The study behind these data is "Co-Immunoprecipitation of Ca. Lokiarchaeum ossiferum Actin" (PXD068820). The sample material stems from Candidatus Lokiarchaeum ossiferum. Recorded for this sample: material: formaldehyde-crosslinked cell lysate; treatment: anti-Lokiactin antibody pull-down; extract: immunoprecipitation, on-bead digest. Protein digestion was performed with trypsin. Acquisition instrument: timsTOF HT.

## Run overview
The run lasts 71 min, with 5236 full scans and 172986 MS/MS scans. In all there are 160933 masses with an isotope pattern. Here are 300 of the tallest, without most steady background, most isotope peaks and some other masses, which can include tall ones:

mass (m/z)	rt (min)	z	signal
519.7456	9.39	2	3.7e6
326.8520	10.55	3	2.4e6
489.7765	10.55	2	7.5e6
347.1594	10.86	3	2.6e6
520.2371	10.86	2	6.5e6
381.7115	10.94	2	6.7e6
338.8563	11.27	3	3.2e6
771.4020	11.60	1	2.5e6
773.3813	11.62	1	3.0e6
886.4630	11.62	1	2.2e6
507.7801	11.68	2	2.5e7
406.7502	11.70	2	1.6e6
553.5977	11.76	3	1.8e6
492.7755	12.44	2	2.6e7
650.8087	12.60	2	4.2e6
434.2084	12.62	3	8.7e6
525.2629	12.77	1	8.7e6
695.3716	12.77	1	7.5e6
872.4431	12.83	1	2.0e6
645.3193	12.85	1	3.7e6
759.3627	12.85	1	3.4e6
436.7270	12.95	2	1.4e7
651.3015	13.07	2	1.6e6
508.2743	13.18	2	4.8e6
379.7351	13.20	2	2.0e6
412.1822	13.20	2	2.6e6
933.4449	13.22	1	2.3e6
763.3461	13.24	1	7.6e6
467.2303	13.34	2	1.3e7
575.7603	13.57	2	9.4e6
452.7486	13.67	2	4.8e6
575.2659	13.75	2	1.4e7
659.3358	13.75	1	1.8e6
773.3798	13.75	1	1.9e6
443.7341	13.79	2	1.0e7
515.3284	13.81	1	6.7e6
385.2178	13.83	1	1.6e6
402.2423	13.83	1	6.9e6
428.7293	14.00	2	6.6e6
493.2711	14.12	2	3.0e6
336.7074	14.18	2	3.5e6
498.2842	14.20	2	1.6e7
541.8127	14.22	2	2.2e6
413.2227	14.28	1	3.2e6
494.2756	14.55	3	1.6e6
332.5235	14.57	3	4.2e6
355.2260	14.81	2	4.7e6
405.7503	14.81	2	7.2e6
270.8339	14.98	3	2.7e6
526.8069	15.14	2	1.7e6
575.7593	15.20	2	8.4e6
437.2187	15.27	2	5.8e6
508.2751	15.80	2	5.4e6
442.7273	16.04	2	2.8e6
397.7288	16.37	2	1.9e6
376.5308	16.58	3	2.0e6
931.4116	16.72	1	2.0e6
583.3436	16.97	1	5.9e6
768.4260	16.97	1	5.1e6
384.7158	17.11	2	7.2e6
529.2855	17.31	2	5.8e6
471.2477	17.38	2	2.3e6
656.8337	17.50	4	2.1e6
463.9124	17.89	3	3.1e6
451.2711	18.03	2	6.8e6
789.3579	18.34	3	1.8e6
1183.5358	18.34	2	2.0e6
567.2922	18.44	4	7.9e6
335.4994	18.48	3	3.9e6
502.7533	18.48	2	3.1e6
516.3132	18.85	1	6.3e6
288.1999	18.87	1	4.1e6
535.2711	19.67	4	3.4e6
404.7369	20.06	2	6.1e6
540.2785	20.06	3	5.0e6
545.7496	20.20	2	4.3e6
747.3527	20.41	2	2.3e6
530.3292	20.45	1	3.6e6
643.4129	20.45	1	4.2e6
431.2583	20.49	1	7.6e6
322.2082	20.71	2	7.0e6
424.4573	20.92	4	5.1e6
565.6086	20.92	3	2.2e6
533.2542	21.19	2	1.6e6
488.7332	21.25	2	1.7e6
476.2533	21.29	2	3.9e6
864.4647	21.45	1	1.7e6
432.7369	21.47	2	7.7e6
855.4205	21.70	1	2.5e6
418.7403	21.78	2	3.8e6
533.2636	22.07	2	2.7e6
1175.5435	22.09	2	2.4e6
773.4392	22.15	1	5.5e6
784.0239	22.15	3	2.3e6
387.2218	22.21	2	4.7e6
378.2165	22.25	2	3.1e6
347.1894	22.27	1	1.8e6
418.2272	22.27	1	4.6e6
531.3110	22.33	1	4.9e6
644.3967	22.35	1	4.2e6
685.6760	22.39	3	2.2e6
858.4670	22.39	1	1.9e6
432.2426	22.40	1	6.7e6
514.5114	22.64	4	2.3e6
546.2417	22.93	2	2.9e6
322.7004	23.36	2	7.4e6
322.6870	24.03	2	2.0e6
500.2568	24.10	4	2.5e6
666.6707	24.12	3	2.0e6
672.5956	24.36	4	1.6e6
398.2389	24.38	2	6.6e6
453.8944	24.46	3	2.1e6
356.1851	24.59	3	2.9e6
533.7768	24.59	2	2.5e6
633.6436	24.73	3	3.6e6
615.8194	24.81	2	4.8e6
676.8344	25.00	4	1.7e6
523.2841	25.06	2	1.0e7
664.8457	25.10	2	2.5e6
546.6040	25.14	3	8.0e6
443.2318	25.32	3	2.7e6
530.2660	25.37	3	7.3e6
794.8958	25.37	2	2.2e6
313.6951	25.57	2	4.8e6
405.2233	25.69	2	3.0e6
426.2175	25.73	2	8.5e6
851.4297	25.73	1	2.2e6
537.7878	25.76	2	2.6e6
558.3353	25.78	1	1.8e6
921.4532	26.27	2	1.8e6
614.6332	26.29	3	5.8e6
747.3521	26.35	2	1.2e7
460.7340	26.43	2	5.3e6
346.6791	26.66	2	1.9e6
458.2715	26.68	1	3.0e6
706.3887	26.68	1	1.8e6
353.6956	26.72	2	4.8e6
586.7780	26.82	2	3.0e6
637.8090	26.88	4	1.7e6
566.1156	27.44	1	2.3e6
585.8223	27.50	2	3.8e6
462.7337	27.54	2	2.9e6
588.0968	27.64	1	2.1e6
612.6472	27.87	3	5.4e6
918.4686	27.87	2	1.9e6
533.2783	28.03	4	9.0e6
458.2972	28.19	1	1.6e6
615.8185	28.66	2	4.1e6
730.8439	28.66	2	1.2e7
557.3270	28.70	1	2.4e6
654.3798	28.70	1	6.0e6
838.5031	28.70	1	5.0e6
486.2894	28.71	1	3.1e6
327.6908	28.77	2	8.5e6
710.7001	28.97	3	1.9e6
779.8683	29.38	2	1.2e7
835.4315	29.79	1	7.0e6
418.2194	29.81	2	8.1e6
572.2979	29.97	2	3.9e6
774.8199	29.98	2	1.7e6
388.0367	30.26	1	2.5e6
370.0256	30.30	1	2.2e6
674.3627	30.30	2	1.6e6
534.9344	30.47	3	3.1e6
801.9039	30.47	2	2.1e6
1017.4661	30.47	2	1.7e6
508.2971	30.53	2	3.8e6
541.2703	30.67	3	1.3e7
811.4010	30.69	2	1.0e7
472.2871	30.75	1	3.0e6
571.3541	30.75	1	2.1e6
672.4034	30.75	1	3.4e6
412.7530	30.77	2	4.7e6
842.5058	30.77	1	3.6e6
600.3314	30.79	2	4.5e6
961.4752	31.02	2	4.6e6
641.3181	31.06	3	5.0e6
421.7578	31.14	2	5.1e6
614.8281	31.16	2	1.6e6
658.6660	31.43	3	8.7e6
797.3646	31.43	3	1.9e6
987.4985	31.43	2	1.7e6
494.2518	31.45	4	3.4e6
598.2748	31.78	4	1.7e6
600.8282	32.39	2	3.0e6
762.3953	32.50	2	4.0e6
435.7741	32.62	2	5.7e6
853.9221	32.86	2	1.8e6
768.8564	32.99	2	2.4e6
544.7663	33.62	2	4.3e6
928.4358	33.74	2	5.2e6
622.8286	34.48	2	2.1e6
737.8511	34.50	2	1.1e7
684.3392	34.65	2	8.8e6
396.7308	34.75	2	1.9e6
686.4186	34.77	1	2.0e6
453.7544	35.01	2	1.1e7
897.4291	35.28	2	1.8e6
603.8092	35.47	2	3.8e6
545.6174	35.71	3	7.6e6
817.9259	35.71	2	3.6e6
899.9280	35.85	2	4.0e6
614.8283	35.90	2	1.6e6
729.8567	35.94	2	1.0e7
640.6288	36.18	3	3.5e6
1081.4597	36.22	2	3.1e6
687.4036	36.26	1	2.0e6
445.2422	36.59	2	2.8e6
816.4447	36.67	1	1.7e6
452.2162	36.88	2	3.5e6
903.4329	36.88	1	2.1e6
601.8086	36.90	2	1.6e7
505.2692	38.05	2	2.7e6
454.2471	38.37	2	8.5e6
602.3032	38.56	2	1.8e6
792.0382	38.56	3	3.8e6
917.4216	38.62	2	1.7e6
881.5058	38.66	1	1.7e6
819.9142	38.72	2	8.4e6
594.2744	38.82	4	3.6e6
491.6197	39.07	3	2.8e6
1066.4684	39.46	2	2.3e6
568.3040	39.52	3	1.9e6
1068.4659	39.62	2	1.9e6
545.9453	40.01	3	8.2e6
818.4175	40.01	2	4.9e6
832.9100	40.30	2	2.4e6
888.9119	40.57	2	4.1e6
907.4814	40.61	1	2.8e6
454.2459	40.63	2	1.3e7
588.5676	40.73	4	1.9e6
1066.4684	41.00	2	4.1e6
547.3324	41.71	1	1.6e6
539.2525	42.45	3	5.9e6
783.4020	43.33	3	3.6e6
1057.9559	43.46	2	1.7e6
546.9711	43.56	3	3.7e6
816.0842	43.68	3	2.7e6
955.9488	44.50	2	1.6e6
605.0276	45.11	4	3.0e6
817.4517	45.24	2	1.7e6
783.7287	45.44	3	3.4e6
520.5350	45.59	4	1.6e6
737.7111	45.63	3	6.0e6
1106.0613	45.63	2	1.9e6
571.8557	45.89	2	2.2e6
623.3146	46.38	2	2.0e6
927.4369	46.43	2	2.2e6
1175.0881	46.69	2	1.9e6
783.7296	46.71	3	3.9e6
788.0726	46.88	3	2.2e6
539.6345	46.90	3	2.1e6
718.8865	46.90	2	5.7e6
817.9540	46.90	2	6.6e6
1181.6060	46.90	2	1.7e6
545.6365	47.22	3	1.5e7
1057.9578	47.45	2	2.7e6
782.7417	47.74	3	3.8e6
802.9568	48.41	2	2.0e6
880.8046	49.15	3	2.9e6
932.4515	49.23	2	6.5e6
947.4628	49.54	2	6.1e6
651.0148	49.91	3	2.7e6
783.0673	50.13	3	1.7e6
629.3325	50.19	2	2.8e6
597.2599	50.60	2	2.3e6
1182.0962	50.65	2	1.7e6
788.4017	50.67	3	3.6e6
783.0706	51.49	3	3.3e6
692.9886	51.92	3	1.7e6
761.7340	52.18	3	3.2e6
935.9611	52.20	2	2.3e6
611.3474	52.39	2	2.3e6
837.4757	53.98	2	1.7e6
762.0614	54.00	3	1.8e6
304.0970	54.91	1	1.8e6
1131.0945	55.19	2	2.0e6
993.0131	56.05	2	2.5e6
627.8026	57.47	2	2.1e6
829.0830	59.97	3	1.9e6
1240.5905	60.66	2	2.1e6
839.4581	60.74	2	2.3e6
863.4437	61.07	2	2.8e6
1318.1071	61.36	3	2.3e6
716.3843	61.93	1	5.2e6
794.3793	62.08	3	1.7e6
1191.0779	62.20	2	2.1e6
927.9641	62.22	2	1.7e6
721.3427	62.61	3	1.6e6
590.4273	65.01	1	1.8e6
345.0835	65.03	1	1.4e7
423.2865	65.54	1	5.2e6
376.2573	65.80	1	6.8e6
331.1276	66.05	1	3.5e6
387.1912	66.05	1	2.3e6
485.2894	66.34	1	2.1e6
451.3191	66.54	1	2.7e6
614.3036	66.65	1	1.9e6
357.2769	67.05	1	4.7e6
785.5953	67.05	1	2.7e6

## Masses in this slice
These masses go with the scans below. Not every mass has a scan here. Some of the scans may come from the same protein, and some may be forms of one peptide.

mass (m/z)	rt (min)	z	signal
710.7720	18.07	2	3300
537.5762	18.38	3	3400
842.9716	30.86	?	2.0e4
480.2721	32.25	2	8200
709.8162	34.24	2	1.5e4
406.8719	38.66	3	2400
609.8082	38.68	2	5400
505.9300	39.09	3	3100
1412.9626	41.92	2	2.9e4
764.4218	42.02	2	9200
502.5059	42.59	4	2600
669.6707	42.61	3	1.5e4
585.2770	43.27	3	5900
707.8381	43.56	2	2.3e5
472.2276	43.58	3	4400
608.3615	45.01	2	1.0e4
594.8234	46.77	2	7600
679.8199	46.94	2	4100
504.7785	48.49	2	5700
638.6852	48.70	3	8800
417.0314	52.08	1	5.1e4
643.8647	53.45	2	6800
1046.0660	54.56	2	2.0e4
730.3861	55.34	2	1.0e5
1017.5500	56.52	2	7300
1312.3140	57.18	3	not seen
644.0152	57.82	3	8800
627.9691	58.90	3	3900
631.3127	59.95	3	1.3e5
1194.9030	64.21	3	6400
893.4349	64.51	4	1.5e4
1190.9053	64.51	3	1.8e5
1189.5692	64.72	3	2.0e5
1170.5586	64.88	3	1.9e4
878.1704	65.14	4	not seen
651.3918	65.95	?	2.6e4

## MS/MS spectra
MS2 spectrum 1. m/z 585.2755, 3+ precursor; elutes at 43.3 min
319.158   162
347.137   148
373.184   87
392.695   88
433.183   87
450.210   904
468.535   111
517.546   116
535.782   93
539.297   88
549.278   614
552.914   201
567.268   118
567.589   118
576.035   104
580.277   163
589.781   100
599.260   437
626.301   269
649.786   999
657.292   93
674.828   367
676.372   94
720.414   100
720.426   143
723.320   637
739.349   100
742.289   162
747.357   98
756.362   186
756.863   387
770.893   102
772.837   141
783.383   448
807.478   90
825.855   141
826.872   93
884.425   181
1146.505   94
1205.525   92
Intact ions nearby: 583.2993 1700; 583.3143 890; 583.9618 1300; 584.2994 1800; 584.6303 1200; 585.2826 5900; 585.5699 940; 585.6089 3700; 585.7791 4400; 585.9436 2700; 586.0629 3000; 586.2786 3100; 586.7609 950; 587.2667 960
Interpretation: NQYPHVMTSFVMGSR, high, 99%
Protein: Butyrate:acetyl-CoA coenzyme A-transferase (NEF87_002049, A0ABY6HTJ0)
Peak identities: y4 = 450.210, y5 = 549.278, y7 = 783.383, y8 = 884.425, y11++ = 626.301, y12++ = 674.828, y13++ = 756.362, b6 = 739.349, b10 = 1205.525, y4-NH3 = 433.183, y13-H2O++ = 747.357

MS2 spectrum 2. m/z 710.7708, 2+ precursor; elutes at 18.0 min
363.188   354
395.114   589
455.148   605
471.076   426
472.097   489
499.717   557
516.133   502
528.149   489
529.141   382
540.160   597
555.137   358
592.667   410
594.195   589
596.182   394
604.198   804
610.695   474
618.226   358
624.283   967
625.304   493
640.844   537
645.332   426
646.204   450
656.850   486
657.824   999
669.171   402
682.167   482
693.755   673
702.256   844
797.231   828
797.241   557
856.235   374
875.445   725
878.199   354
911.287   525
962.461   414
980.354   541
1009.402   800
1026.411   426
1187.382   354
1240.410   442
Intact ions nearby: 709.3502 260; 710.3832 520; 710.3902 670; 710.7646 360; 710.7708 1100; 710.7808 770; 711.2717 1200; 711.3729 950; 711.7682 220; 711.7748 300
Interpretation: C[+57.0215]HN[-17.0265]C[+57.0215]NQNFESK, low, 40%
Protein: Uncharacterized protein (NEF87_002529, A0ABY6HUV7), if the peptide is right
Peak identities: y3 = 363.188, y5 = 624.283, y8 = 1026.411, b3 = 395.114, b4 = 555.137, b5 = 669.171, b6 = 797.241, b7 = 911.287, b9 = 1187.382, b9++ = 594.195, y8-NH3 = 1009.402, p-NH3++ = 702.256

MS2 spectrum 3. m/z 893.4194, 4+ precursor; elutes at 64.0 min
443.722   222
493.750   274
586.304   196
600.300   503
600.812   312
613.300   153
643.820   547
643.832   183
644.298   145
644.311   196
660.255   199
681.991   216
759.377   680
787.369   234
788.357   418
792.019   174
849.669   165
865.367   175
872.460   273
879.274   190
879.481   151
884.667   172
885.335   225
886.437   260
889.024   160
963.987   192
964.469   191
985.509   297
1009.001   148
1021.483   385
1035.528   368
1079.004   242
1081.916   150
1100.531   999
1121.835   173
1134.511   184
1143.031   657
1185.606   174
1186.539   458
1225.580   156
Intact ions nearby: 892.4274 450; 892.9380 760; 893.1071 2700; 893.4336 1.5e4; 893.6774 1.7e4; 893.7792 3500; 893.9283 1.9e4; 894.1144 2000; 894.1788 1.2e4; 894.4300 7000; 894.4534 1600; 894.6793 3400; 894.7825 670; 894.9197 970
Interpretation: TPEVTC[+57.0215]VVVDVSQDDPEVQFTW[+3.9949]YINNEQVR, low, 40%
Peak identities: y6 = 759.377, y7 = 872.460, y8 = 1035.528, y9++ = 613.300, y15++ = 963.987, y16++ = 1021.483, y17++ = 1079.004, y18++ = 1143.031, y19++ = 1186.539, b7 = 787.369, b8 = 886.437, b9 = 985.509, b10 = 1100.531, y18-NH3++ = 1134.511

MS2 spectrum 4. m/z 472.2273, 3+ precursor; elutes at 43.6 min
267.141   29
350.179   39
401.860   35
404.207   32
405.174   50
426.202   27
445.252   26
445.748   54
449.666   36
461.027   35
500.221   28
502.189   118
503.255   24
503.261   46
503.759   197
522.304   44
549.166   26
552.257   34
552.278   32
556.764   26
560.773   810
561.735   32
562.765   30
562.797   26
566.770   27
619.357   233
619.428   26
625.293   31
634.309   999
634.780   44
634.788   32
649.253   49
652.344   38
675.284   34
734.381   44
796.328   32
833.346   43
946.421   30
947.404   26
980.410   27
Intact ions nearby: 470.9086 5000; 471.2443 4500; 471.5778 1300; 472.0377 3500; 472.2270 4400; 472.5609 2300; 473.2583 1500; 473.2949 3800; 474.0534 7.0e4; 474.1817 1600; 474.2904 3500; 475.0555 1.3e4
Interpretation: FFDDRDPSLFR, high, 99%
Protein: Butyrate:acetyl-CoA coenzyme A-transferase (NEF87_002049, A0ABY6HTJ0)
Peak identities: y4 = 522.304, y5 = 619.357, y6 = 734.381, y7++ = 445.748, y8++ = 503.261, y9++ = 560.773, y10++ = 634.309, b6 = 796.328, b8 = 980.410, y9-NH3++ = 552.257, int DDRD = 502.189

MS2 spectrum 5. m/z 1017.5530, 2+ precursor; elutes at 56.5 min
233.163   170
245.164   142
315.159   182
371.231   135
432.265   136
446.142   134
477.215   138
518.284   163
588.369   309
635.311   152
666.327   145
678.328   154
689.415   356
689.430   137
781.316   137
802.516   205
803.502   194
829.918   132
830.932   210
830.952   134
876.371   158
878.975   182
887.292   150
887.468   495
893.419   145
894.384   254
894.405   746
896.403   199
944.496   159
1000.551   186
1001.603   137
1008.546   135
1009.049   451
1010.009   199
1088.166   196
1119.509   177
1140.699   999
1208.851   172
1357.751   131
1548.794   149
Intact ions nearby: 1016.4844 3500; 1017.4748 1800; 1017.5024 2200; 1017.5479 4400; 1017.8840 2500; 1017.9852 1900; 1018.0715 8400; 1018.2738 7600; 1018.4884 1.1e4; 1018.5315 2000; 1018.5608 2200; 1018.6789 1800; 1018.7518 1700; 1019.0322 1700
Interpretation: IFIGSGCSEPQILTTQLVK, fairly high, 90%
Protein: Butyrate:acetyl-CoA coenzyme A-transferase (NEF87_002049, A0ABY6HTJ0)
Peak identities: y5 = 588.369, y6 = 689.415, y7 = 802.516, y10 = 1140.699, y16++ = 830.932, y17++ = 887.468, b7 = 678.328, b9 = 894.405, b11 = 1119.509, y17-NH3++ = 878.975, a2 = 233.163, p-H2O++ = 1008.546, p-NH3++ = 1009.049

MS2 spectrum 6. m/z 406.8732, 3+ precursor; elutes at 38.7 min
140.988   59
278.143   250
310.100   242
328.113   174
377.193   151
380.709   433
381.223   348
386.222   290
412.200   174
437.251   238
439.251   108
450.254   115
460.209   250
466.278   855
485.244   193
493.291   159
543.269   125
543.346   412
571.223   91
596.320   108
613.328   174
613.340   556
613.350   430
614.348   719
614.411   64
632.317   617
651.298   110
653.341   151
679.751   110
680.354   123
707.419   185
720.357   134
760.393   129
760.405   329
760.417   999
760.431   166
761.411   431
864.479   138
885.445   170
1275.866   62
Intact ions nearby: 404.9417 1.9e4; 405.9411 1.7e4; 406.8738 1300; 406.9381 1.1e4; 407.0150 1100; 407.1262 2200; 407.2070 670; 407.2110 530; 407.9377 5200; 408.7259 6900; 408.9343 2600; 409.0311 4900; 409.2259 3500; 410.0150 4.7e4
Interpretation: ETDIFFYRK, high, 98%
Protein: Uncharacterized protein (NEF87_002529, A0ABY6HUV7)
Peak identities: y3 = 466.278, y4 = 613.350, y5 = 760.417, y5++ = 380.709, y6++ = 437.251, y4-NH3 = 596.320, b3-H2O = 328.113

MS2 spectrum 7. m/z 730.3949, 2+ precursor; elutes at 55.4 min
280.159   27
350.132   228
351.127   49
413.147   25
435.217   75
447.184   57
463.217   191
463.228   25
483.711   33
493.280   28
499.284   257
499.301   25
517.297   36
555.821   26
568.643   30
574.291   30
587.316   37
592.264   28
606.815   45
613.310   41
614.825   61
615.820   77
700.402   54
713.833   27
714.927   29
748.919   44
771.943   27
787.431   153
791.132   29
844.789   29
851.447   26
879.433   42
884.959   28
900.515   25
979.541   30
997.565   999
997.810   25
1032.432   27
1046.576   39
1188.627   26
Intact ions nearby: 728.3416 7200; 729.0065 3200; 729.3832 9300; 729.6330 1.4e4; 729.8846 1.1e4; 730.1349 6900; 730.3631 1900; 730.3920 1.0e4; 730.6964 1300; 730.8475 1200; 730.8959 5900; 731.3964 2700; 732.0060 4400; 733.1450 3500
Interpretation: ADYIPISLSDIPR, high, 99%
Protein: Butyrate:acetyl-CoA coenzyme A-transferase (NEF87_002049, A0ABY6HTJ0)
Peak identities: y5 = 587.316, y6 = 700.402, y7 = 787.431, y8 = 900.515, y9 = 997.565, y9++ = 499.284, y10++ = 555.821, b3 = 350.132, b4 = 463.217, b11 = 1188.627, y9-H2O = 979.541

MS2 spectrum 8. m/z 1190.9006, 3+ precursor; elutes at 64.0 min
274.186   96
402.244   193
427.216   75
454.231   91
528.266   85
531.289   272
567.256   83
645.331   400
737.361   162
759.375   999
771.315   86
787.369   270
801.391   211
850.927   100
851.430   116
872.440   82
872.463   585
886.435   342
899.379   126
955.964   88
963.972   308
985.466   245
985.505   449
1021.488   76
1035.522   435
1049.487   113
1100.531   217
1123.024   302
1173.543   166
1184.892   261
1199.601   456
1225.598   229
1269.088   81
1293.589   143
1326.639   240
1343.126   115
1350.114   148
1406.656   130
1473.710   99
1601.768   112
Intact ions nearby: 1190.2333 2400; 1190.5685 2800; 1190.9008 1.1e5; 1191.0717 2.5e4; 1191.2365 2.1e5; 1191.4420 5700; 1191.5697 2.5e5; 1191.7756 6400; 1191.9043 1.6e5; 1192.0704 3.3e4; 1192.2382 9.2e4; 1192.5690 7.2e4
Interpretation: TPEVTC[+57.0215]VVVDVSQDDPEVQFTW[+3.9949]YINNEQVR, fairly high, 90%
Peak identities: y2 = 274.186, y3 = 402.244, y4 = 531.289, y5 = 645.331, y6 = 759.375, y7 = 872.463, y8 = 1035.522, y9 = 1225.598, y10 = 1326.639, y11 = 1473.710, y11++ = 737.361, y12 = 1601.768, y12++ = 801.391, y13++ = 850.927, y15++ = 963.972, y16++ = 1021.488, y21++ = 1293.589, y22++ = 1343.126, b4 = 427.216, b5 = 528.266, b7 = 787.369, b8 = 886.435, b9 = 985.505, b10 = 1100.531, b11 = 1199.601, p-H2O+++ = 1184.892, int PEVQ = 454.231, int QFTW[+3.9949] = 567.256, y13++ isotope = 851.430

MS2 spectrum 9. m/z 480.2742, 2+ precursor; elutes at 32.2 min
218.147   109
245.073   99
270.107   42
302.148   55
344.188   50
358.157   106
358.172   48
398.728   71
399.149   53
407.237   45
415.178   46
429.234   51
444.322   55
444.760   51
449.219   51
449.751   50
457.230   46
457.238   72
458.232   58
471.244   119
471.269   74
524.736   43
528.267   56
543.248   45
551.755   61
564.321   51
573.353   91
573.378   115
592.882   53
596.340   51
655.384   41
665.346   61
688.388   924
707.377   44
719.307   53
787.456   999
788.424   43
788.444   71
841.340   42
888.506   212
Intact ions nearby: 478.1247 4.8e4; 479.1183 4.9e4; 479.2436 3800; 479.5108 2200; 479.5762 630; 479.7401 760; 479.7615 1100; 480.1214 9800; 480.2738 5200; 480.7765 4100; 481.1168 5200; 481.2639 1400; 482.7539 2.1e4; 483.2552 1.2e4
Interpretation: ATVDEIIAK, high, 99%
Protein: Acetate--CoA ligase [ADP-forming] I subunit beta (NEF87_001575, A0ABY6HPF0)
Peak identities: y2 = 218.147, y4 = 444.322, y5 = 573.353, y6 = 688.388, y7 = 787.456, y8 = 888.506, y8++ = 444.760, p-H2O++ = 471.269, int VDEI = 457.230, int DEII = 471.244

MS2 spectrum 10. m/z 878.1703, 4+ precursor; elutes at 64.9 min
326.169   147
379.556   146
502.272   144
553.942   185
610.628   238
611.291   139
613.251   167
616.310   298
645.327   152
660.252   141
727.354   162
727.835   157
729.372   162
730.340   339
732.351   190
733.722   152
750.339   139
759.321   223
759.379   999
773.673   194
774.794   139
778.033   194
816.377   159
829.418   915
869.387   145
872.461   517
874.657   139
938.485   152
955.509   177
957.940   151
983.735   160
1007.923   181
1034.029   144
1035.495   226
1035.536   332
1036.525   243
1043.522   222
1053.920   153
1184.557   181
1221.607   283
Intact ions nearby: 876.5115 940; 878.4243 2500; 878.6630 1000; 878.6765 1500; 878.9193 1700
Relative to scan 8, the neutral mass is about 61.03 Da lighter. The peaks in common include that scan's y5, y6, y7 and y8.
Interpretation: TPEVTCVVVDVSQDDPEVQFTWYINNEQVR, fairly high, 90%
Peak identities: y5 = 645.327, y6 = 759.379, y7 = 872.461, y8 = 1035.536, y9 = 1221.607, y19++ = 1184.557, b7 = 730.340, b8 = 829.418, b10 = 1043.522

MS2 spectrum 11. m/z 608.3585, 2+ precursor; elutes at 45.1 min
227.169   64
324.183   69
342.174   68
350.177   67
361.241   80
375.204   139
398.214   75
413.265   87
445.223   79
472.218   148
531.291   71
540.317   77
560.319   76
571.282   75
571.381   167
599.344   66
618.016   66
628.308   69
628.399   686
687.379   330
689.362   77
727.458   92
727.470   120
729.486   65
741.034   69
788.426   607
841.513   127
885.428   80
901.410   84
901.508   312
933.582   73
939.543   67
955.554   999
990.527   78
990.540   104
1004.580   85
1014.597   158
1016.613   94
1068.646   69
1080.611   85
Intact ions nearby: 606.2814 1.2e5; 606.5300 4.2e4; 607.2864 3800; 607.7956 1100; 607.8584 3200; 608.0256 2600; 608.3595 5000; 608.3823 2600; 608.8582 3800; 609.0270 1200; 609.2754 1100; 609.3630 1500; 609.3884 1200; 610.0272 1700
Interpretation: FINNVGPITIK, high, 99%
Protein: DUF655 domain-containing protein (NEF87_002939, A0ABY6HVR9)
Peak identities: y3 = 361.241, y5 = 571.381, y6 = 628.399, y7 = 727.470, y8 = 841.513, y9 = 955.554, y10 = 1068.646, b3 = 375.204, b4-NH3 = 472.218, b5-NH3 = 571.282, b6-NH3 = 628.308, p-H2O++ = 599.344, int INN = 342.174
Likely also present: VTLITGVQLDR (2+, m/z 607.86): y4 = 531.291, y6 = 687.379, y7 = 788.426, y8 = 901.508, y9 = 1014.597

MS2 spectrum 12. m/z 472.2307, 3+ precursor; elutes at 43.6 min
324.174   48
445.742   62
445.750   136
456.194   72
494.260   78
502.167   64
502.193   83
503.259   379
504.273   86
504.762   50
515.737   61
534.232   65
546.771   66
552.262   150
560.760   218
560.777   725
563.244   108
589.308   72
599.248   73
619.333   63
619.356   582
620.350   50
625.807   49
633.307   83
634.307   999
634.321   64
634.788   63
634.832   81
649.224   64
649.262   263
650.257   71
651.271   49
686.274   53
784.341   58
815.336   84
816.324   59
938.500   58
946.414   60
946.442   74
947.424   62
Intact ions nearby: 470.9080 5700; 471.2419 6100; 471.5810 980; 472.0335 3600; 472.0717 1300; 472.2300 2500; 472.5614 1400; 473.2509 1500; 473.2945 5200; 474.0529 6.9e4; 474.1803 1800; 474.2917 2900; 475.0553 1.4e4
Same precursor as scan 4 and at about the same time. Recurring here: scan 4's y5, y7++, y8++, y9++ and y10++.
Interpretation: FFDDRDPSLFR, high, 99%
Protein: Butyrate:acetyl-CoA coenzyme A-transferase (NEF87_002049, A0ABY6HTJ0)
Peak identities: y5 = 619.356, y7++ = 445.742, y8++ = 503.259, y9++ = 560.777, y10++ = 634.307, y9-NH3++ = 552.262, int DDRD = 502.193, int FDDR = 534.232

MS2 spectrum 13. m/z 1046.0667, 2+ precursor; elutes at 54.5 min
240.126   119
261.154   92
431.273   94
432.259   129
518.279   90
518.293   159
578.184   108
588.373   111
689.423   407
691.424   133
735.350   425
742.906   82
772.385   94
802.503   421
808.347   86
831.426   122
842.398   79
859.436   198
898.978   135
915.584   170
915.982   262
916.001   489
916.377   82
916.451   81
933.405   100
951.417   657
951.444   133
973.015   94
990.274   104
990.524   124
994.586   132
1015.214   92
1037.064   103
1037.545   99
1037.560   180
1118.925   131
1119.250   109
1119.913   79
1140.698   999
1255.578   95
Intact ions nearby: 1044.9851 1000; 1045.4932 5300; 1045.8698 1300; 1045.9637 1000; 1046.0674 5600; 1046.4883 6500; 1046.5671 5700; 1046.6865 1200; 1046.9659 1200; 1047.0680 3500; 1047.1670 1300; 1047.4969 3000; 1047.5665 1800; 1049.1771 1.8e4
Compared with scan 5, the neutral mass is about 57.03 Da heavier. Shared peaks include that scan's y5, y6, y7 and y10. Moved by the same mass, divided by the ion's charge: scan 5's b7 to 735.350, b9 to 951.417, y16++ to 859.436, y17++ to 915.982.
Interpretation: IFIGSGC[+57.0215]SEPQILTTQLVK, high, 99%
Protein: Butyrate:acetyl-CoA coenzyme A-transferase (NEF87_002049, A0ABY6HTJ0)
Peak identities: y5 = 588.373, y6 = 689.423, y7 = 802.503, y8 = 915.584, y10 = 1140.698, y16++ = 859.436, y17++ = 915.982, b4 = 431.273, b5 = 518.293, b7 = 735.350, b9 = 951.417, b9-H2O = 933.405, p-H2O++ = 1037.064, p-NH3++ = 1037.545, p-H2O++ isotope = 1037.560

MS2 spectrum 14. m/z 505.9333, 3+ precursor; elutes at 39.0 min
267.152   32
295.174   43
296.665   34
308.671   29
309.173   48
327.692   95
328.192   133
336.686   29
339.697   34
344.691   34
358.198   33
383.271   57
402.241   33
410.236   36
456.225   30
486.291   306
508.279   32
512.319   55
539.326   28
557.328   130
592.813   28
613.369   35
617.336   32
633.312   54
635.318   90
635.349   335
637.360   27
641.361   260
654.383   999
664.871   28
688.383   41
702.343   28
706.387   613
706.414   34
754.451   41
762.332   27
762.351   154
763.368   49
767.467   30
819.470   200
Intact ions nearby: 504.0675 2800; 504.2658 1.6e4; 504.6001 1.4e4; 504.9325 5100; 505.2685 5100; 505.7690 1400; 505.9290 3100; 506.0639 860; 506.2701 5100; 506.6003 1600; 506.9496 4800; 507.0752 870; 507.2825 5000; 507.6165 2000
Interpretation: RIIEELEDEELK, fairly high, 90%
Protein: DUF655 domain-containing protein (NEF87_002939, A0ABY6HVR9)
Peak identities: y5 = 633.312, y6 = 762.351, b3 = 383.271, b4 = 512.319, b5 = 641.361, b6 = 754.451, a5 = 613.369

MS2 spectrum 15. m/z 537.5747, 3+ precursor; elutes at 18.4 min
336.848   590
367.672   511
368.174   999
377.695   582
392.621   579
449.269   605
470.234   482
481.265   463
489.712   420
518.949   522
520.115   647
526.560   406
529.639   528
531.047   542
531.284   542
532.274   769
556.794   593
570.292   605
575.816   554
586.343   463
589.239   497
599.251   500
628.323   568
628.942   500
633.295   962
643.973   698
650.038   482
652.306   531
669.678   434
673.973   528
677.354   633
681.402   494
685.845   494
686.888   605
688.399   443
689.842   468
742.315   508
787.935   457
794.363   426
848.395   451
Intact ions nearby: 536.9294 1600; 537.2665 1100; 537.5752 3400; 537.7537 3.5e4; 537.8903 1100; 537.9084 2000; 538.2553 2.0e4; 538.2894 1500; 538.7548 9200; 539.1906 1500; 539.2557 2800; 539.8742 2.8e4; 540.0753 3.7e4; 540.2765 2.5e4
Interpretation: SERDFQNTYHGEK, fairly high, 90%
Protein: ABM domain-containing protein (NEF87_003353, A0ABY6HU72)
Peak identities: y4 = 470.234, y5 = 633.295, y6++ = 367.672, y7 = 848.395, b8++ = 489.712

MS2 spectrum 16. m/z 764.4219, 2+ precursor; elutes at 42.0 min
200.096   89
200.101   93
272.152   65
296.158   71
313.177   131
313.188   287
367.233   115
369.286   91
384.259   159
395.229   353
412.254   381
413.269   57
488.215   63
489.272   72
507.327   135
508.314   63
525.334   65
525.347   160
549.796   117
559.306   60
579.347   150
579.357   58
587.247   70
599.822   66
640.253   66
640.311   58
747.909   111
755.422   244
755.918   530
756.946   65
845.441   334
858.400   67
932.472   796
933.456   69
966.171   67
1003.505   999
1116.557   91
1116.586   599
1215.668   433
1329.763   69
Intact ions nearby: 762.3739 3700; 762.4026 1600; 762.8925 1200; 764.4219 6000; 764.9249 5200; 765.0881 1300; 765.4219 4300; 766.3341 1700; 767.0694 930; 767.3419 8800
Interpretation: QALVLASNGADEVIK, fairly high, 90%
Protein: Acetate--CoA ligase [ADP-forming] I subunit beta (NEF87_001575, A0ABY6HPF0)
Peak identities: y8 = 845.441, y9 = 932.472, y10 = 1003.505, y11 = 1116.586, y12 = 1215.668, b2 = 200.101, b3 = 313.188, b4 = 412.254, b5 = 525.334, y11-H2O++ = 549.796, y12-NH3++ = 599.822, b3-NH3 = 296.158, b4-NH3 = 395.229, b5-H2O = 507.327, b5-NH3 = 508.314, b6-NH3 = 579.347, a4 = 384.259, p-H2O++ = 755.422, p-NH3++ = 755.918

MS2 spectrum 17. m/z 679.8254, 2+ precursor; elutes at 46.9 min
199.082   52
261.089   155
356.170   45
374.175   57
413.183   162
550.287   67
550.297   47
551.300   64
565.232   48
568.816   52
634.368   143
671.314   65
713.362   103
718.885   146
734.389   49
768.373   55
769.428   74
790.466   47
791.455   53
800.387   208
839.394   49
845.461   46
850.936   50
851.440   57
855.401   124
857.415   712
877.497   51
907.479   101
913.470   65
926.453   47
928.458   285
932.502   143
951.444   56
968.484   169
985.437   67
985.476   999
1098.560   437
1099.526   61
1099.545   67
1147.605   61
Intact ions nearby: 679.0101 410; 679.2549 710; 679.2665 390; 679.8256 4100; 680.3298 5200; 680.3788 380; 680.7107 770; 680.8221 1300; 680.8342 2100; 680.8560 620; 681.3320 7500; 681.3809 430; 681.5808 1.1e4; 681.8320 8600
Interpretation: EMIGAGSYFLDR, high, 99%
Protein: Butyrate:acetyl-CoA coenzyme A-transferase (NEF87_002049, A0ABY6HTJ0)
Peak identities: y4 = 550.297, y5 = 713.362, y6 = 800.387, y7 = 857.415, y8 = 928.458, y9 = 985.476, y10 = 1098.560, b2 = 261.089, b3 = 374.175, b4-H2O = 413.183, p-NH3++ = 671.314

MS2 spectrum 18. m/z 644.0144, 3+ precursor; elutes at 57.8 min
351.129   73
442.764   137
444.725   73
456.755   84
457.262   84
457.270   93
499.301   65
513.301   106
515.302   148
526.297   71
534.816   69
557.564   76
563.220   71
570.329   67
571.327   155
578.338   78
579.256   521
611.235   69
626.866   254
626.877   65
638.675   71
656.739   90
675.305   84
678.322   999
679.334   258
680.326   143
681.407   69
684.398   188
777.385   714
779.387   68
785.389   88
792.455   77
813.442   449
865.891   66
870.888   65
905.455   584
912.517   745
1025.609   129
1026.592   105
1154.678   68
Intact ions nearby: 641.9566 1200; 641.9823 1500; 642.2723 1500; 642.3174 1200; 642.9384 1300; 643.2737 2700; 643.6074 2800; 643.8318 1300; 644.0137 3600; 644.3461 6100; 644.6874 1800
Interpretation: KLSNAGIEVIQVVDSAMR, fairly high, 90%
Protein: Ribose 1,5-bisphosphate isomerase (NEF87_003641, A0ABY6HXR0)
Peak identities: y5 = 579.256, y6 = 678.322, y7 = 777.385, y8 = 905.455, b6 = 571.327, b7 = 684.398, b8 = 813.442, b9 = 912.517, b9++ = 456.755, b10 = 1025.609, b10++ = 513.301, b12++ = 626.866

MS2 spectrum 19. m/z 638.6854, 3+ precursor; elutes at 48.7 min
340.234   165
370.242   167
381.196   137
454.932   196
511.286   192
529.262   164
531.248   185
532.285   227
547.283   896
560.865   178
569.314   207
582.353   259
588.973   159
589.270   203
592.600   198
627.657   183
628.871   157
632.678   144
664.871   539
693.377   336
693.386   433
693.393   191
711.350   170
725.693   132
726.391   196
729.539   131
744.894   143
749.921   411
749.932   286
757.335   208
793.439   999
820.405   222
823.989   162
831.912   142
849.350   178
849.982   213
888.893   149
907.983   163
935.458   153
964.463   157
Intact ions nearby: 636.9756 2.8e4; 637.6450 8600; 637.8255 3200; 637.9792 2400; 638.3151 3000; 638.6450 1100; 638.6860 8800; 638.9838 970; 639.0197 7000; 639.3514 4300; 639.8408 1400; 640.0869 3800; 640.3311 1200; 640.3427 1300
Interpretation: GASLSLGGKPIIC[+57.0215]LPSTSR, fairly high, 90%
Protein: Butyrate:acetyl-CoA coenzyme A-transferase (NEF87_002049, A0ABY6HTJ0)
Peak identities: y5 = 547.283, y7 = 820.405, y12++ = 664.871, y13++ = 693.386, y14++ = 749.921, y15++ = 793.439, y16++ = 849.982, b6-H2O = 511.286, p-H2O+++ = 632.678

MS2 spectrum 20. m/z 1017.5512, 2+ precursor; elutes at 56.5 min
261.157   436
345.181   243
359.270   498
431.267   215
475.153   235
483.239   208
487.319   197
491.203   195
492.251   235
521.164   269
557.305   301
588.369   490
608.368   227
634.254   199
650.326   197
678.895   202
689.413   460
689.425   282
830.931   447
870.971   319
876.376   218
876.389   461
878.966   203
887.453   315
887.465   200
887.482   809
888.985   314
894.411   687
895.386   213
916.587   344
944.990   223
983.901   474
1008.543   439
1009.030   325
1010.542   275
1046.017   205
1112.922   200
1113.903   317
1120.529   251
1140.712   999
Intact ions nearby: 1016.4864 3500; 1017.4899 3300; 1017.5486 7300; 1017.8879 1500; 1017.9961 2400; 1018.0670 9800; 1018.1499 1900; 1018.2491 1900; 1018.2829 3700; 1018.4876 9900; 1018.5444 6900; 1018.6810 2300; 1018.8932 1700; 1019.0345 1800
The same precursor as scan 5 and at about the same time. Recurring here: that scan's b9, y5, y6, y10, y16++ and y17++.
Interpretation: IFIGSGCSEPQILTTQLVK, high, 99%
Protein: Butyrate:acetyl-CoA coenzyme A-transferase (NEF87_002049, A0ABY6HTJ0)
Peak identities: y3 = 359.270, y4 = 487.319, y5 = 588.369, y6 = 689.413, y10 = 1140.712, y12++ = 678.895, y16++ = 830.931, y17++ = 887.482, b2 = 261.157, b4 = 431.267, b9 = 894.411, y17-NH3++ = 878.966, b6-H2O = 557.305, b9-H2O = 876.389, p-H2O++ = 1008.543, p-NH3++ = 1009.030

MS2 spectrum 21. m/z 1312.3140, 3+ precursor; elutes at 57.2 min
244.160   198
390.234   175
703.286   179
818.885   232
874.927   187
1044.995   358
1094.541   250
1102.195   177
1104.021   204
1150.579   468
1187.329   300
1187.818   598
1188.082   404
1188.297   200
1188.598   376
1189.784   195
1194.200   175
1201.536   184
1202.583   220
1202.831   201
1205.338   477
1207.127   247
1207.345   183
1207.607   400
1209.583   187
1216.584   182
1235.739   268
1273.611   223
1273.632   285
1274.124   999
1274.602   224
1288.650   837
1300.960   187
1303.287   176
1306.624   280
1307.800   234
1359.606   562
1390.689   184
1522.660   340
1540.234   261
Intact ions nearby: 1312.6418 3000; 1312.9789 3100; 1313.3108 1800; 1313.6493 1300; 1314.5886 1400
Interpretation: EVHYVYEDQLLPTTQDGVVIIYPDQYESTYQTK, low, 60%
Protein: Butyrate:acetyl-CoA coenzyme A-transferase (NEF87_002049, A0ABY6HTJ0), if the peptide is right
Peak identities: y11 = 1359.606, y12 = 1522.660, y14++ = 874.927, y22++ = 1273.611, b20++ = 1150.579, b21++ = 1207.127, b22++ = 1288.650, b26++ = 1540.234, y21-NH3++ = 1216.584, p-NH3+++ = 1306.624

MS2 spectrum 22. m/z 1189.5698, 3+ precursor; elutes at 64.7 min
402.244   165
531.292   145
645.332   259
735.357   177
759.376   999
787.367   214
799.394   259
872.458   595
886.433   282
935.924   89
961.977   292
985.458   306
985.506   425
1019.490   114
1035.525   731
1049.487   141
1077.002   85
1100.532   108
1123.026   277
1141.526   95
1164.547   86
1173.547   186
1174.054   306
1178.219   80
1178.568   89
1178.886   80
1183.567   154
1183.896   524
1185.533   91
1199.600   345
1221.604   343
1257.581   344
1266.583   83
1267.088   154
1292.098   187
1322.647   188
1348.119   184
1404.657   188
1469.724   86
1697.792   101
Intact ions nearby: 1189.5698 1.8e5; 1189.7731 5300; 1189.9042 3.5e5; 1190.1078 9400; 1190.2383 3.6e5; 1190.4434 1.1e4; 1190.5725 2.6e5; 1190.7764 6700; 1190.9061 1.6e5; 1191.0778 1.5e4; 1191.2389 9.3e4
Compared with scan 10, this peptide measures about 57.04 Da heavier. Recurring here: that scan's y5, y6, y7, y8 and y9. Shifted by that mass: that scan's b7 to 787.367, b8 to 886.433.
Interpretation: TPEVTC[+57.0215]VVVDVSQDDPEVQFTWYINNEQVR, fairly high, 95%
Peak identities: y3 = 402.244, y4 = 531.292, y5 = 645.332, y6 = 759.376, y7 = 872.458, y8 = 1035.525, y9 = 1221.604, y10 = 1322.647, y11 = 1469.724, y11++ = 735.357, y12++ = 799.394, y15++ = 961.977, y16++ = 1019.490, y17++ = 1077.002, b7 = 787.367, b8 = 886.433, b9 = 985.506, b10 = 1100.532, b11 = 1199.600, p-H2O+++ = 1183.567, p-NH3+++ = 1183.896

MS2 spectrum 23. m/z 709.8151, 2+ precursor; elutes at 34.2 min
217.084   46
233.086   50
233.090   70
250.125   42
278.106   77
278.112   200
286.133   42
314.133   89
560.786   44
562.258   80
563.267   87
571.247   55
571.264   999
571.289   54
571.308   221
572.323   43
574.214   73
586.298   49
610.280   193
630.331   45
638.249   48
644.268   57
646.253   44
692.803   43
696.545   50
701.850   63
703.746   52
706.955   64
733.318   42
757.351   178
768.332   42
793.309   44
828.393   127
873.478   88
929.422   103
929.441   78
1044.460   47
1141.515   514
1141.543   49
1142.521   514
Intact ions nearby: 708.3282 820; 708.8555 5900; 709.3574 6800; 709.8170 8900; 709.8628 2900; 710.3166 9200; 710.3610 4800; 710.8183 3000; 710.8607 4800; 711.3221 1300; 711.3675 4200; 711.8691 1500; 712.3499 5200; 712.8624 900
Interpretation: YNPDTAFGNYEK, high, 99%
Protein: Ribose 1,5-bisphosphate isomerase (NEF87_003641, A0ABY6HXR0)
Peak identities: y5 = 610.280, y6 = 757.351, y7 = 828.393, y8 = 929.441, y9 = 1044.460, y10 = 1141.515, y10++ = 571.264, b2 = 278.112, y10-H2O++ = 562.258, b5-NH3 = 574.214, b6-H2O = 644.268, int PDT = 314.133, y10 isotope = 1142.521

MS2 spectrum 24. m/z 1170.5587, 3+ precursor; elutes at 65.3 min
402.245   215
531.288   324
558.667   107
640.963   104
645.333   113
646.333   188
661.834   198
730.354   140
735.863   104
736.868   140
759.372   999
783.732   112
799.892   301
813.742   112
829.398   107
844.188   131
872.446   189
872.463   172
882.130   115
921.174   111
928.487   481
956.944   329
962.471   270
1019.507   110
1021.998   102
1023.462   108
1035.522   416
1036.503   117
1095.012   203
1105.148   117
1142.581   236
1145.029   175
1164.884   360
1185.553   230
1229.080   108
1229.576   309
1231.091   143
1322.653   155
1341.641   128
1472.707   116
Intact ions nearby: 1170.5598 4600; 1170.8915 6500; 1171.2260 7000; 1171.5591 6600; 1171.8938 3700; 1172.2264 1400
The same neutral mass as scan 10, at another charge and at about the same time. Shared peaks include that scan's b7, y5, y6, y7 and y8.
Interpretation: TPEVTCVVVDVSQDDPEVQFTWYINNEQVR, fairly high, 90%
Peak identities: y3 = 402.245, y4 = 531.288, y5 = 645.333, y6 = 759.372, y7 = 872.463, y8 = 1035.522, y10 = 1322.653, y10++ = 661.834, y16++ = 1019.507, b7 = 730.354, b8 = 829.398, b9 = 928.487, b11 = 1142.581, b14 = 1472.707, p-NH3+++ = 1164.884

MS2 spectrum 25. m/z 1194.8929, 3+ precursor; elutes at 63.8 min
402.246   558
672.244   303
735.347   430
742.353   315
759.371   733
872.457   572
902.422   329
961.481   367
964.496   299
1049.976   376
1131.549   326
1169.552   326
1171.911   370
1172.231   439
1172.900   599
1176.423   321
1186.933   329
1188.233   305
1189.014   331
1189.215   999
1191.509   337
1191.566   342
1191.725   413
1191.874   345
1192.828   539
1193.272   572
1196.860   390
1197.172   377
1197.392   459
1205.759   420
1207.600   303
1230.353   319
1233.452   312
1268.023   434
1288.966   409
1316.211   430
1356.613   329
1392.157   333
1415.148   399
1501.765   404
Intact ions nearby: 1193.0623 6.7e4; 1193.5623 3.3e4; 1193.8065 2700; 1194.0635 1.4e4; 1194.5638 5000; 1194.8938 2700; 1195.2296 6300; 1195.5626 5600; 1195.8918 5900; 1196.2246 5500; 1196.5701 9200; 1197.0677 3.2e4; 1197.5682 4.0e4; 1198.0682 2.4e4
Interpretation: TP[+15.9949]EVTC[+57.0215]VVVDVSQDDPEVQFTWYINNEQVR, very low, 30% / TPEVTC[+57.0215]VVVDVSQDDPEVQFTW[+15.9949]YINNEQVR, very low, 5%
The fragments leave the site open.
Peak identities (top candidate): y3 = 402.246, y6 = 759.371, y7 = 872.457, b8 = 902.422, y6-NH3 = 742.353, p-NH3+++ = 1189.215

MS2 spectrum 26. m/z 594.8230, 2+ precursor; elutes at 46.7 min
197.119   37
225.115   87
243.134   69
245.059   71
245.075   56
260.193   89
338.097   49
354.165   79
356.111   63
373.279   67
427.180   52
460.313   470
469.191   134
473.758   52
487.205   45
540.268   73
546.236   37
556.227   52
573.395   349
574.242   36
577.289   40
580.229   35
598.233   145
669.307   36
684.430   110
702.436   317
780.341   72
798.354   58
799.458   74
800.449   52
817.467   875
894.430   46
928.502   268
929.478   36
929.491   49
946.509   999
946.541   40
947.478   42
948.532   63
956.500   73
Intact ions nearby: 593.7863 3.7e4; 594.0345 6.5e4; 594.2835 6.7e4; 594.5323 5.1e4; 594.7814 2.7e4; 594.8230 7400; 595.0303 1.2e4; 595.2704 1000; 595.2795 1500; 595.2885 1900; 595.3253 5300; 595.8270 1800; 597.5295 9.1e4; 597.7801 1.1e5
Interpretation: ELEDEISILK, high, 99%
Protein: Uncharacterized protein (NEF87_002529, A0ABY6HUV7)
Peak identities: y2 = 260.193, y3 = 373.279, y4 = 460.313, y5 = 573.395, y6 = 702.436, y7 = 817.467, y8 = 946.509, y8++ = 473.758, b2 = 243.134, b4 = 487.205, y6-H2O = 684.430, y7-H2O = 799.458, y7-NH3 = 800.449, y8-H2O = 928.502, y8-NH3 = 929.478, b3-H2O = 354.165, b4-H2O = 469.191, b5-H2O = 598.233, b7-H2O = 798.354, int ED = 245.075

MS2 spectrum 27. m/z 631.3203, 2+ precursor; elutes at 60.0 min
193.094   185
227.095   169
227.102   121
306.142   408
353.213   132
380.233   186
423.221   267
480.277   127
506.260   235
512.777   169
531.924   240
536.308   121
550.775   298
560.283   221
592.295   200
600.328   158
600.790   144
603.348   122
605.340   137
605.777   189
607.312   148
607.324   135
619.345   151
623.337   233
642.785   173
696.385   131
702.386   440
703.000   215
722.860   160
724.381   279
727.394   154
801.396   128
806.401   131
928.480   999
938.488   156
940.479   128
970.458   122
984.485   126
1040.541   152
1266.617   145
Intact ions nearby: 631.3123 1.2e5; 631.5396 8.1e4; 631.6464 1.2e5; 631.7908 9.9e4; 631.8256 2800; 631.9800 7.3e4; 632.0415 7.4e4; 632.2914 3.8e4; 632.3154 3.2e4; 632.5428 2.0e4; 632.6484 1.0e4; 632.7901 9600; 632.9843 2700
Interpretation: GYLPEPVTVTW, fairly high, 90%
Peak identities: y2 = 306.142, y4 = 506.260, y5 = 605.340, y6 = 702.386, y8 = 928.480, b9-H2O = 938.488, a2 = 193.094

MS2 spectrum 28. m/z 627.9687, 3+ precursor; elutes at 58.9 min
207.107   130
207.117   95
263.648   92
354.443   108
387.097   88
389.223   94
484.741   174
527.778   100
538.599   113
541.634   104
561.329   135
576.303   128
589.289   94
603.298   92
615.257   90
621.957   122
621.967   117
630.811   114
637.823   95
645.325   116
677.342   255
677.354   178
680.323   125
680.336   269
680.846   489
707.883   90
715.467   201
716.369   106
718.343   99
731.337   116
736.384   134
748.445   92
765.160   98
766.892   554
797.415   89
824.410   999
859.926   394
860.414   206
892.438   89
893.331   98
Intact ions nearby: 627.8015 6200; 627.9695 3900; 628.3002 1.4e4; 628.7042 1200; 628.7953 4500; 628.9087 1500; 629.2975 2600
Interpretation: YADCEIIHFLTLSDNK, medium, 80%
Protein: Butyrate:acetyl-CoA coenzyme A-transferase (NEF87_002049, A0ABY6HTJ0), if the peptide is right
Peak identities: y5 = 576.303, y6 = 677.342, y13++ = 766.892, y14++ = 824.410, y15++ = 859.926, b10++ = 603.298, p-H2O+++ = 621.967

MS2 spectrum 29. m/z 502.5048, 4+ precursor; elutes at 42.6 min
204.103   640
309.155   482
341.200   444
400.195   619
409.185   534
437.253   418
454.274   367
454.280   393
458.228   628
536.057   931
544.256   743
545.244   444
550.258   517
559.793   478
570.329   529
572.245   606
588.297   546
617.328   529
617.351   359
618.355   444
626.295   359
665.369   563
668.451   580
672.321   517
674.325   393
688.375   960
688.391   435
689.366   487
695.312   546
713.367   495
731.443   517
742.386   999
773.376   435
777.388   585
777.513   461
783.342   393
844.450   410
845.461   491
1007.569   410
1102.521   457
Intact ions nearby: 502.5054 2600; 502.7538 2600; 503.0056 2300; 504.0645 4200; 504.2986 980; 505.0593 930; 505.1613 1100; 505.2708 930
Interpretation: GDVHYVVTEYGVAYLHGK, fairly high, 90%
Protein: Butyrate:acetyl-CoA coenzyme A-transferase (NEF87_002049, A0ABY6HTJ0)
Peak identities: y3 = 341.200, y4 = 454.280, y5 = 617.351, y6 = 688.375, b4 = 409.185, b5 = 572.245, y4-NH3 = 437.253, y10-H2O++ = 559.793, a5 = 544.256

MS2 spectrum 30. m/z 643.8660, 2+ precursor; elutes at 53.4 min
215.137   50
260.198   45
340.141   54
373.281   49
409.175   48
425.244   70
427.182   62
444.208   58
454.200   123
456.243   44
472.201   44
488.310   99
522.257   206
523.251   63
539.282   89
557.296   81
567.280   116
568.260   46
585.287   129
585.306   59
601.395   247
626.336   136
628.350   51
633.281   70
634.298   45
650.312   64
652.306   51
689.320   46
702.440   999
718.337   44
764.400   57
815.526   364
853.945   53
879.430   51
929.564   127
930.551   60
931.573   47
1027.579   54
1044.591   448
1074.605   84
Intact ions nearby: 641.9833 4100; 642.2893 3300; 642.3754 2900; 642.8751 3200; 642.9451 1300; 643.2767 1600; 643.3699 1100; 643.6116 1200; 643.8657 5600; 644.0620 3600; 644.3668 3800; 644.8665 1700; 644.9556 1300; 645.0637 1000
Interpretation: ELDNITIDLIK, high, 99%
Protein: Uncharacterized protein (NEF87_002529, A0ABY6HUV7)
Peak identities: y2 = 260.198, y3 = 373.281, y4 = 488.310, y5 = 601.395, y6 = 702.440, y7 = 815.526, y8 = 929.564, y9 = 1044.591, b4 = 472.201, b5 = 585.287, y9-NH3 = 1027.579, b4-H2O = 454.200, b5-H2O = 567.280, b5-NH3 = 568.260, a2 = 215.137, a4 = 444.208, a5 = 557.296, int LDNI = 456.243

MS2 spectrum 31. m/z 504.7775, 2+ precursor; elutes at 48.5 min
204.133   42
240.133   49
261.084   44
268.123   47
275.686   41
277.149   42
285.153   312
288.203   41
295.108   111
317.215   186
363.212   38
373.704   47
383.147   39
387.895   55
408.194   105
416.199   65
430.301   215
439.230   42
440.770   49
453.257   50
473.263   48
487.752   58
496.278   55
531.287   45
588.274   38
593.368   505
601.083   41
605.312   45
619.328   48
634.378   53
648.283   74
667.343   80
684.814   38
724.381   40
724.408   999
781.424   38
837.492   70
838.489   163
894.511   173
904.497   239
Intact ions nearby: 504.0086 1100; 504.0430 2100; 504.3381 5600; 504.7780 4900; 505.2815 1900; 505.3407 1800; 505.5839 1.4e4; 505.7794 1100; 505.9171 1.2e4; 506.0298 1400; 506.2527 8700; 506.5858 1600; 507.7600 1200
Interpretation: NGLMYILGK, high, 99%
Protein: Ribose 1,5-bisphosphate isomerase (NEF87_003641, A0ABY6HXR0)
Peak identities: y2 = 204.133, y3 = 317.215, y4 = 430.301, y5 = 593.368, y6 = 724.408, y7 = 837.492, y8 = 894.511, b3 = 285.153, b4 = 416.199, int LMY = 408.194

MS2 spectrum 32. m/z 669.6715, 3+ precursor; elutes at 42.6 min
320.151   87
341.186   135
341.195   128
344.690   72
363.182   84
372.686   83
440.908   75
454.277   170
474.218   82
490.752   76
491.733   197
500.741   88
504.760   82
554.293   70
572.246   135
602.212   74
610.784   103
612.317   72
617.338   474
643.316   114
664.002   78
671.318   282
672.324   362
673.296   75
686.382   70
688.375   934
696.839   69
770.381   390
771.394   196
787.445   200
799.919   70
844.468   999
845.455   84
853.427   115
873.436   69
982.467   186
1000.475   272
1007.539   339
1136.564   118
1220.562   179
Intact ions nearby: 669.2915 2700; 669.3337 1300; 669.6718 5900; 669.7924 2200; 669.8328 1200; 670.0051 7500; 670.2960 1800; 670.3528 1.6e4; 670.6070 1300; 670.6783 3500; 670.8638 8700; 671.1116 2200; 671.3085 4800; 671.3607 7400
The same neutral mass as scan 29, in a different charge state and at about the same time. Recurring here: that scan's b5, y3, y4, y5 and y6.
Interpretation: GDVHYVVTEYGVAYLHGK, high, 99%
Protein: Butyrate:acetyl-CoA coenzyme A-transferase (NEF87_002049, A0ABY6HTJ0)
Peak identities: y3 = 341.195, y4 = 454.277, y5 = 617.338, y6 = 688.375, y6++ = 344.690, y7 = 787.445, y8 = 844.468, y9 = 1007.539, y10 = 1136.564, y14++ = 799.919, b5 = 572.246, b6 = 671.318, b7 = 770.381, b9 = 1000.475, b9++ = 500.741, b11 = 1220.562, b11++ = 610.784, b8-H2O = 853.427, b9-H2O = 982.467, b9-H2O++ = 491.733, a6 = 643.316, p-NH3+++ = 664.002

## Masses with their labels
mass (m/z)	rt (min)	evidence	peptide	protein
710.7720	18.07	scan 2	C[+57.0215]HN[-17.0265]C[+57.0215]NQNFESK (only a guess)	Uncharacterized protein (A0ABY6HUV7), if the peptide is right
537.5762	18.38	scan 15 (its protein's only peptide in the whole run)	SERDFQNTYHGEK	ABM domain-containing protein (A0ABY6HU72) (rests on one peptide)
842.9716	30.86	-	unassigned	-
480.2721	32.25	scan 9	ATVDEIIAK	Acetate--CoA ligase [ADP-forming] I subunit beta (A0ABY6HPF0)
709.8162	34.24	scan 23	YNPDTAFGNYEK	Ribose 1,5-bisphosphate isomerase (A0ABY6HXR0)
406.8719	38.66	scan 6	ETDIFFYRK	Uncharacterized protein (A0ABY6HUV7)
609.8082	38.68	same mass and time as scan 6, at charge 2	ETDIFFYRK	Uncharacterized protein (A0ABY6HUV7)
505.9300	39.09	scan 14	RIIEELEDEELK	DUF655 domain-containing protein (A0ABY6HVR9)
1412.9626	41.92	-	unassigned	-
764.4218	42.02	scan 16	QALVLASNGADEVIK	Acetate--CoA ligase [ADP-forming] I subunit beta (A0ABY6HPF0)
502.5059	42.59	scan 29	GDVHYVVTEYGVAYLHGK	Butyrate:acetyl-CoA coenzyme A-transferase (A0ABY6HTJ0)
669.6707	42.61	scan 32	GDVHYVVTEYGVAYLHGK	Butyrate:acetyl-CoA coenzyme A-transferase (A0ABY6HTJ0)
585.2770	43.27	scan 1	NQYPHVMTSFVMGSR	Butyrate:acetyl-CoA coenzyme A-transferase (A0ABY6HTJ0)
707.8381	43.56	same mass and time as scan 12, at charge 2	FFDDRDPSLFR	Butyrate:acetyl-CoA coenzyme A-transferase (A0ABY6HTJ0)
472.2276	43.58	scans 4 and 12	FFDDRDPSLFR	Butyrate:acetyl-CoA coenzyme A-transferase (A0ABY6HTJ0)
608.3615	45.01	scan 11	FINNVGPITIK	DUF655 domain-containing protein (A0ABY6HVR9)
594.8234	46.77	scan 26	ELEDEISILK	Uncharacterized protein (A0ABY6HUV7)
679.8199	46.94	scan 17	EMIGAGSYFLDR	Butyrate:acetyl-CoA coenzyme A-transferase (A0ABY6HTJ0)
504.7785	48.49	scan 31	NGLMYILGK	Ribose 1,5-bisphosphate isomerase (A0ABY6HXR0)
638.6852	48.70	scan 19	GASLSLGGKPIIC[+57.0215]LPSTSR	Butyrate:acetyl-CoA coenzyme A-transferase (A0ABY6HTJ0)
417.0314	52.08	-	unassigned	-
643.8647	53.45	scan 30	ELDNITIDLIK	Uncharacterized protein (A0ABY6HUV7)
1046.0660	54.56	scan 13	IFIGSGC[+57.0215]SEPQILTTQLVK	Butyrate:acetyl-CoA coenzyme A-transferase (A0ABY6HTJ0)
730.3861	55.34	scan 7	ADYIPISLSDIPR	Butyrate:acetyl-CoA coenzyme A-transferase (A0ABY6HTJ0)
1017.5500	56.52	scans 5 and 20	IFIGSGCSEPQILTTQLVK	Butyrate:acetyl-CoA coenzyme A-transferase (A0ABY6HTJ0)
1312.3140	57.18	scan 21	EVHYVYEDQLLPTTQDGVVIIYPDQYESTYQTK (uncertain)	Butyrate:acetyl-CoA coenzyme A-transferase (A0ABY6HTJ0), if the peptide is right
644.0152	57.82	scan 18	KLSNAGIEVIQVVDSAMR	Ribose 1,5-bisphosphate isomerase (A0ABY6HXR0)
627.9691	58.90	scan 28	YADCEIIHFLTLSDNK (uncertain)	Butyrate:acetyl-CoA coenzyme A-transferase (A0ABY6HTJ0), if the peptide is right
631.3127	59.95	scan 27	GYLPEPVTVTW	-
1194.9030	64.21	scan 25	TP[+15.9949]EVTC[+57.0215]VVVDVSQDDPEVQFTWYINNEQVR (only a guess)	-
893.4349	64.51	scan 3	TPEVTC[+57.0215]VVVDVSQDDPEVQFTW[+3.9949]YINNEQVR (only a guess)	-
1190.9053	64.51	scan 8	TPEVTC[+57.0215]VVVDVSQDDPEVQFTW[+3.9949]YINNEQVR	-
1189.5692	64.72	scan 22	TPEVTC[+57.0215]VVVDVSQDDPEVQFTWYINNEQVR	-
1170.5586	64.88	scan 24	TPEVTCVVVDVSQDDPEVQFTWYINNEQVR	-
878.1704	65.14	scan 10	TPEVTCVVVDVSQDDPEVQFTWYINNEQVR	-
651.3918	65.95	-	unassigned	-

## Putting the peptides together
- Scans 1, 4, 5, 7, 12, 13, 17, 19, 20, 29 and 32: 7 peptides of Butyrate:acetyl-CoA coenzyme A-transferase (NEF87_002049, A0ABY6HTJ0). These scans cover residues 36-54, 75-85, 104-116, 267-281, 350-368, 390-407 and 537-548 of its 642 residues. Scans 21 and 28 may belong here too.
- Scans 6, 26 and 30: 3 peptides of Uncharacterized protein (NEF87_002529, A0ABY6HUV7). These scans cover residues 49-59, 76-84 and 87-96 of its 109 residues. Scan 2 may belong here too.
- Scans 9 and 16: 2 peptides of Acetate--CoA ligase [ADP-forming] I subunit beta (NEF87_001575, A0ABY6HPF0). These scans cover residues 2-10 and 38-52 of its 233 residues.
- Scans 11 and 14: 2 peptides of DUF655 domain-containing protein (NEF87_002939, A0ABY6HVR9). These scans cover residues 150-160 and 209-220 of its 262 residues.
- Scans 18, 23 and 31: 3 peptides of Ribose 1,5-bisphosphate isomerase (NEF87_003641, A0ABY6HXR0). These scans cover residues 68-76, 171-188 and 241-252 of its 329 residues.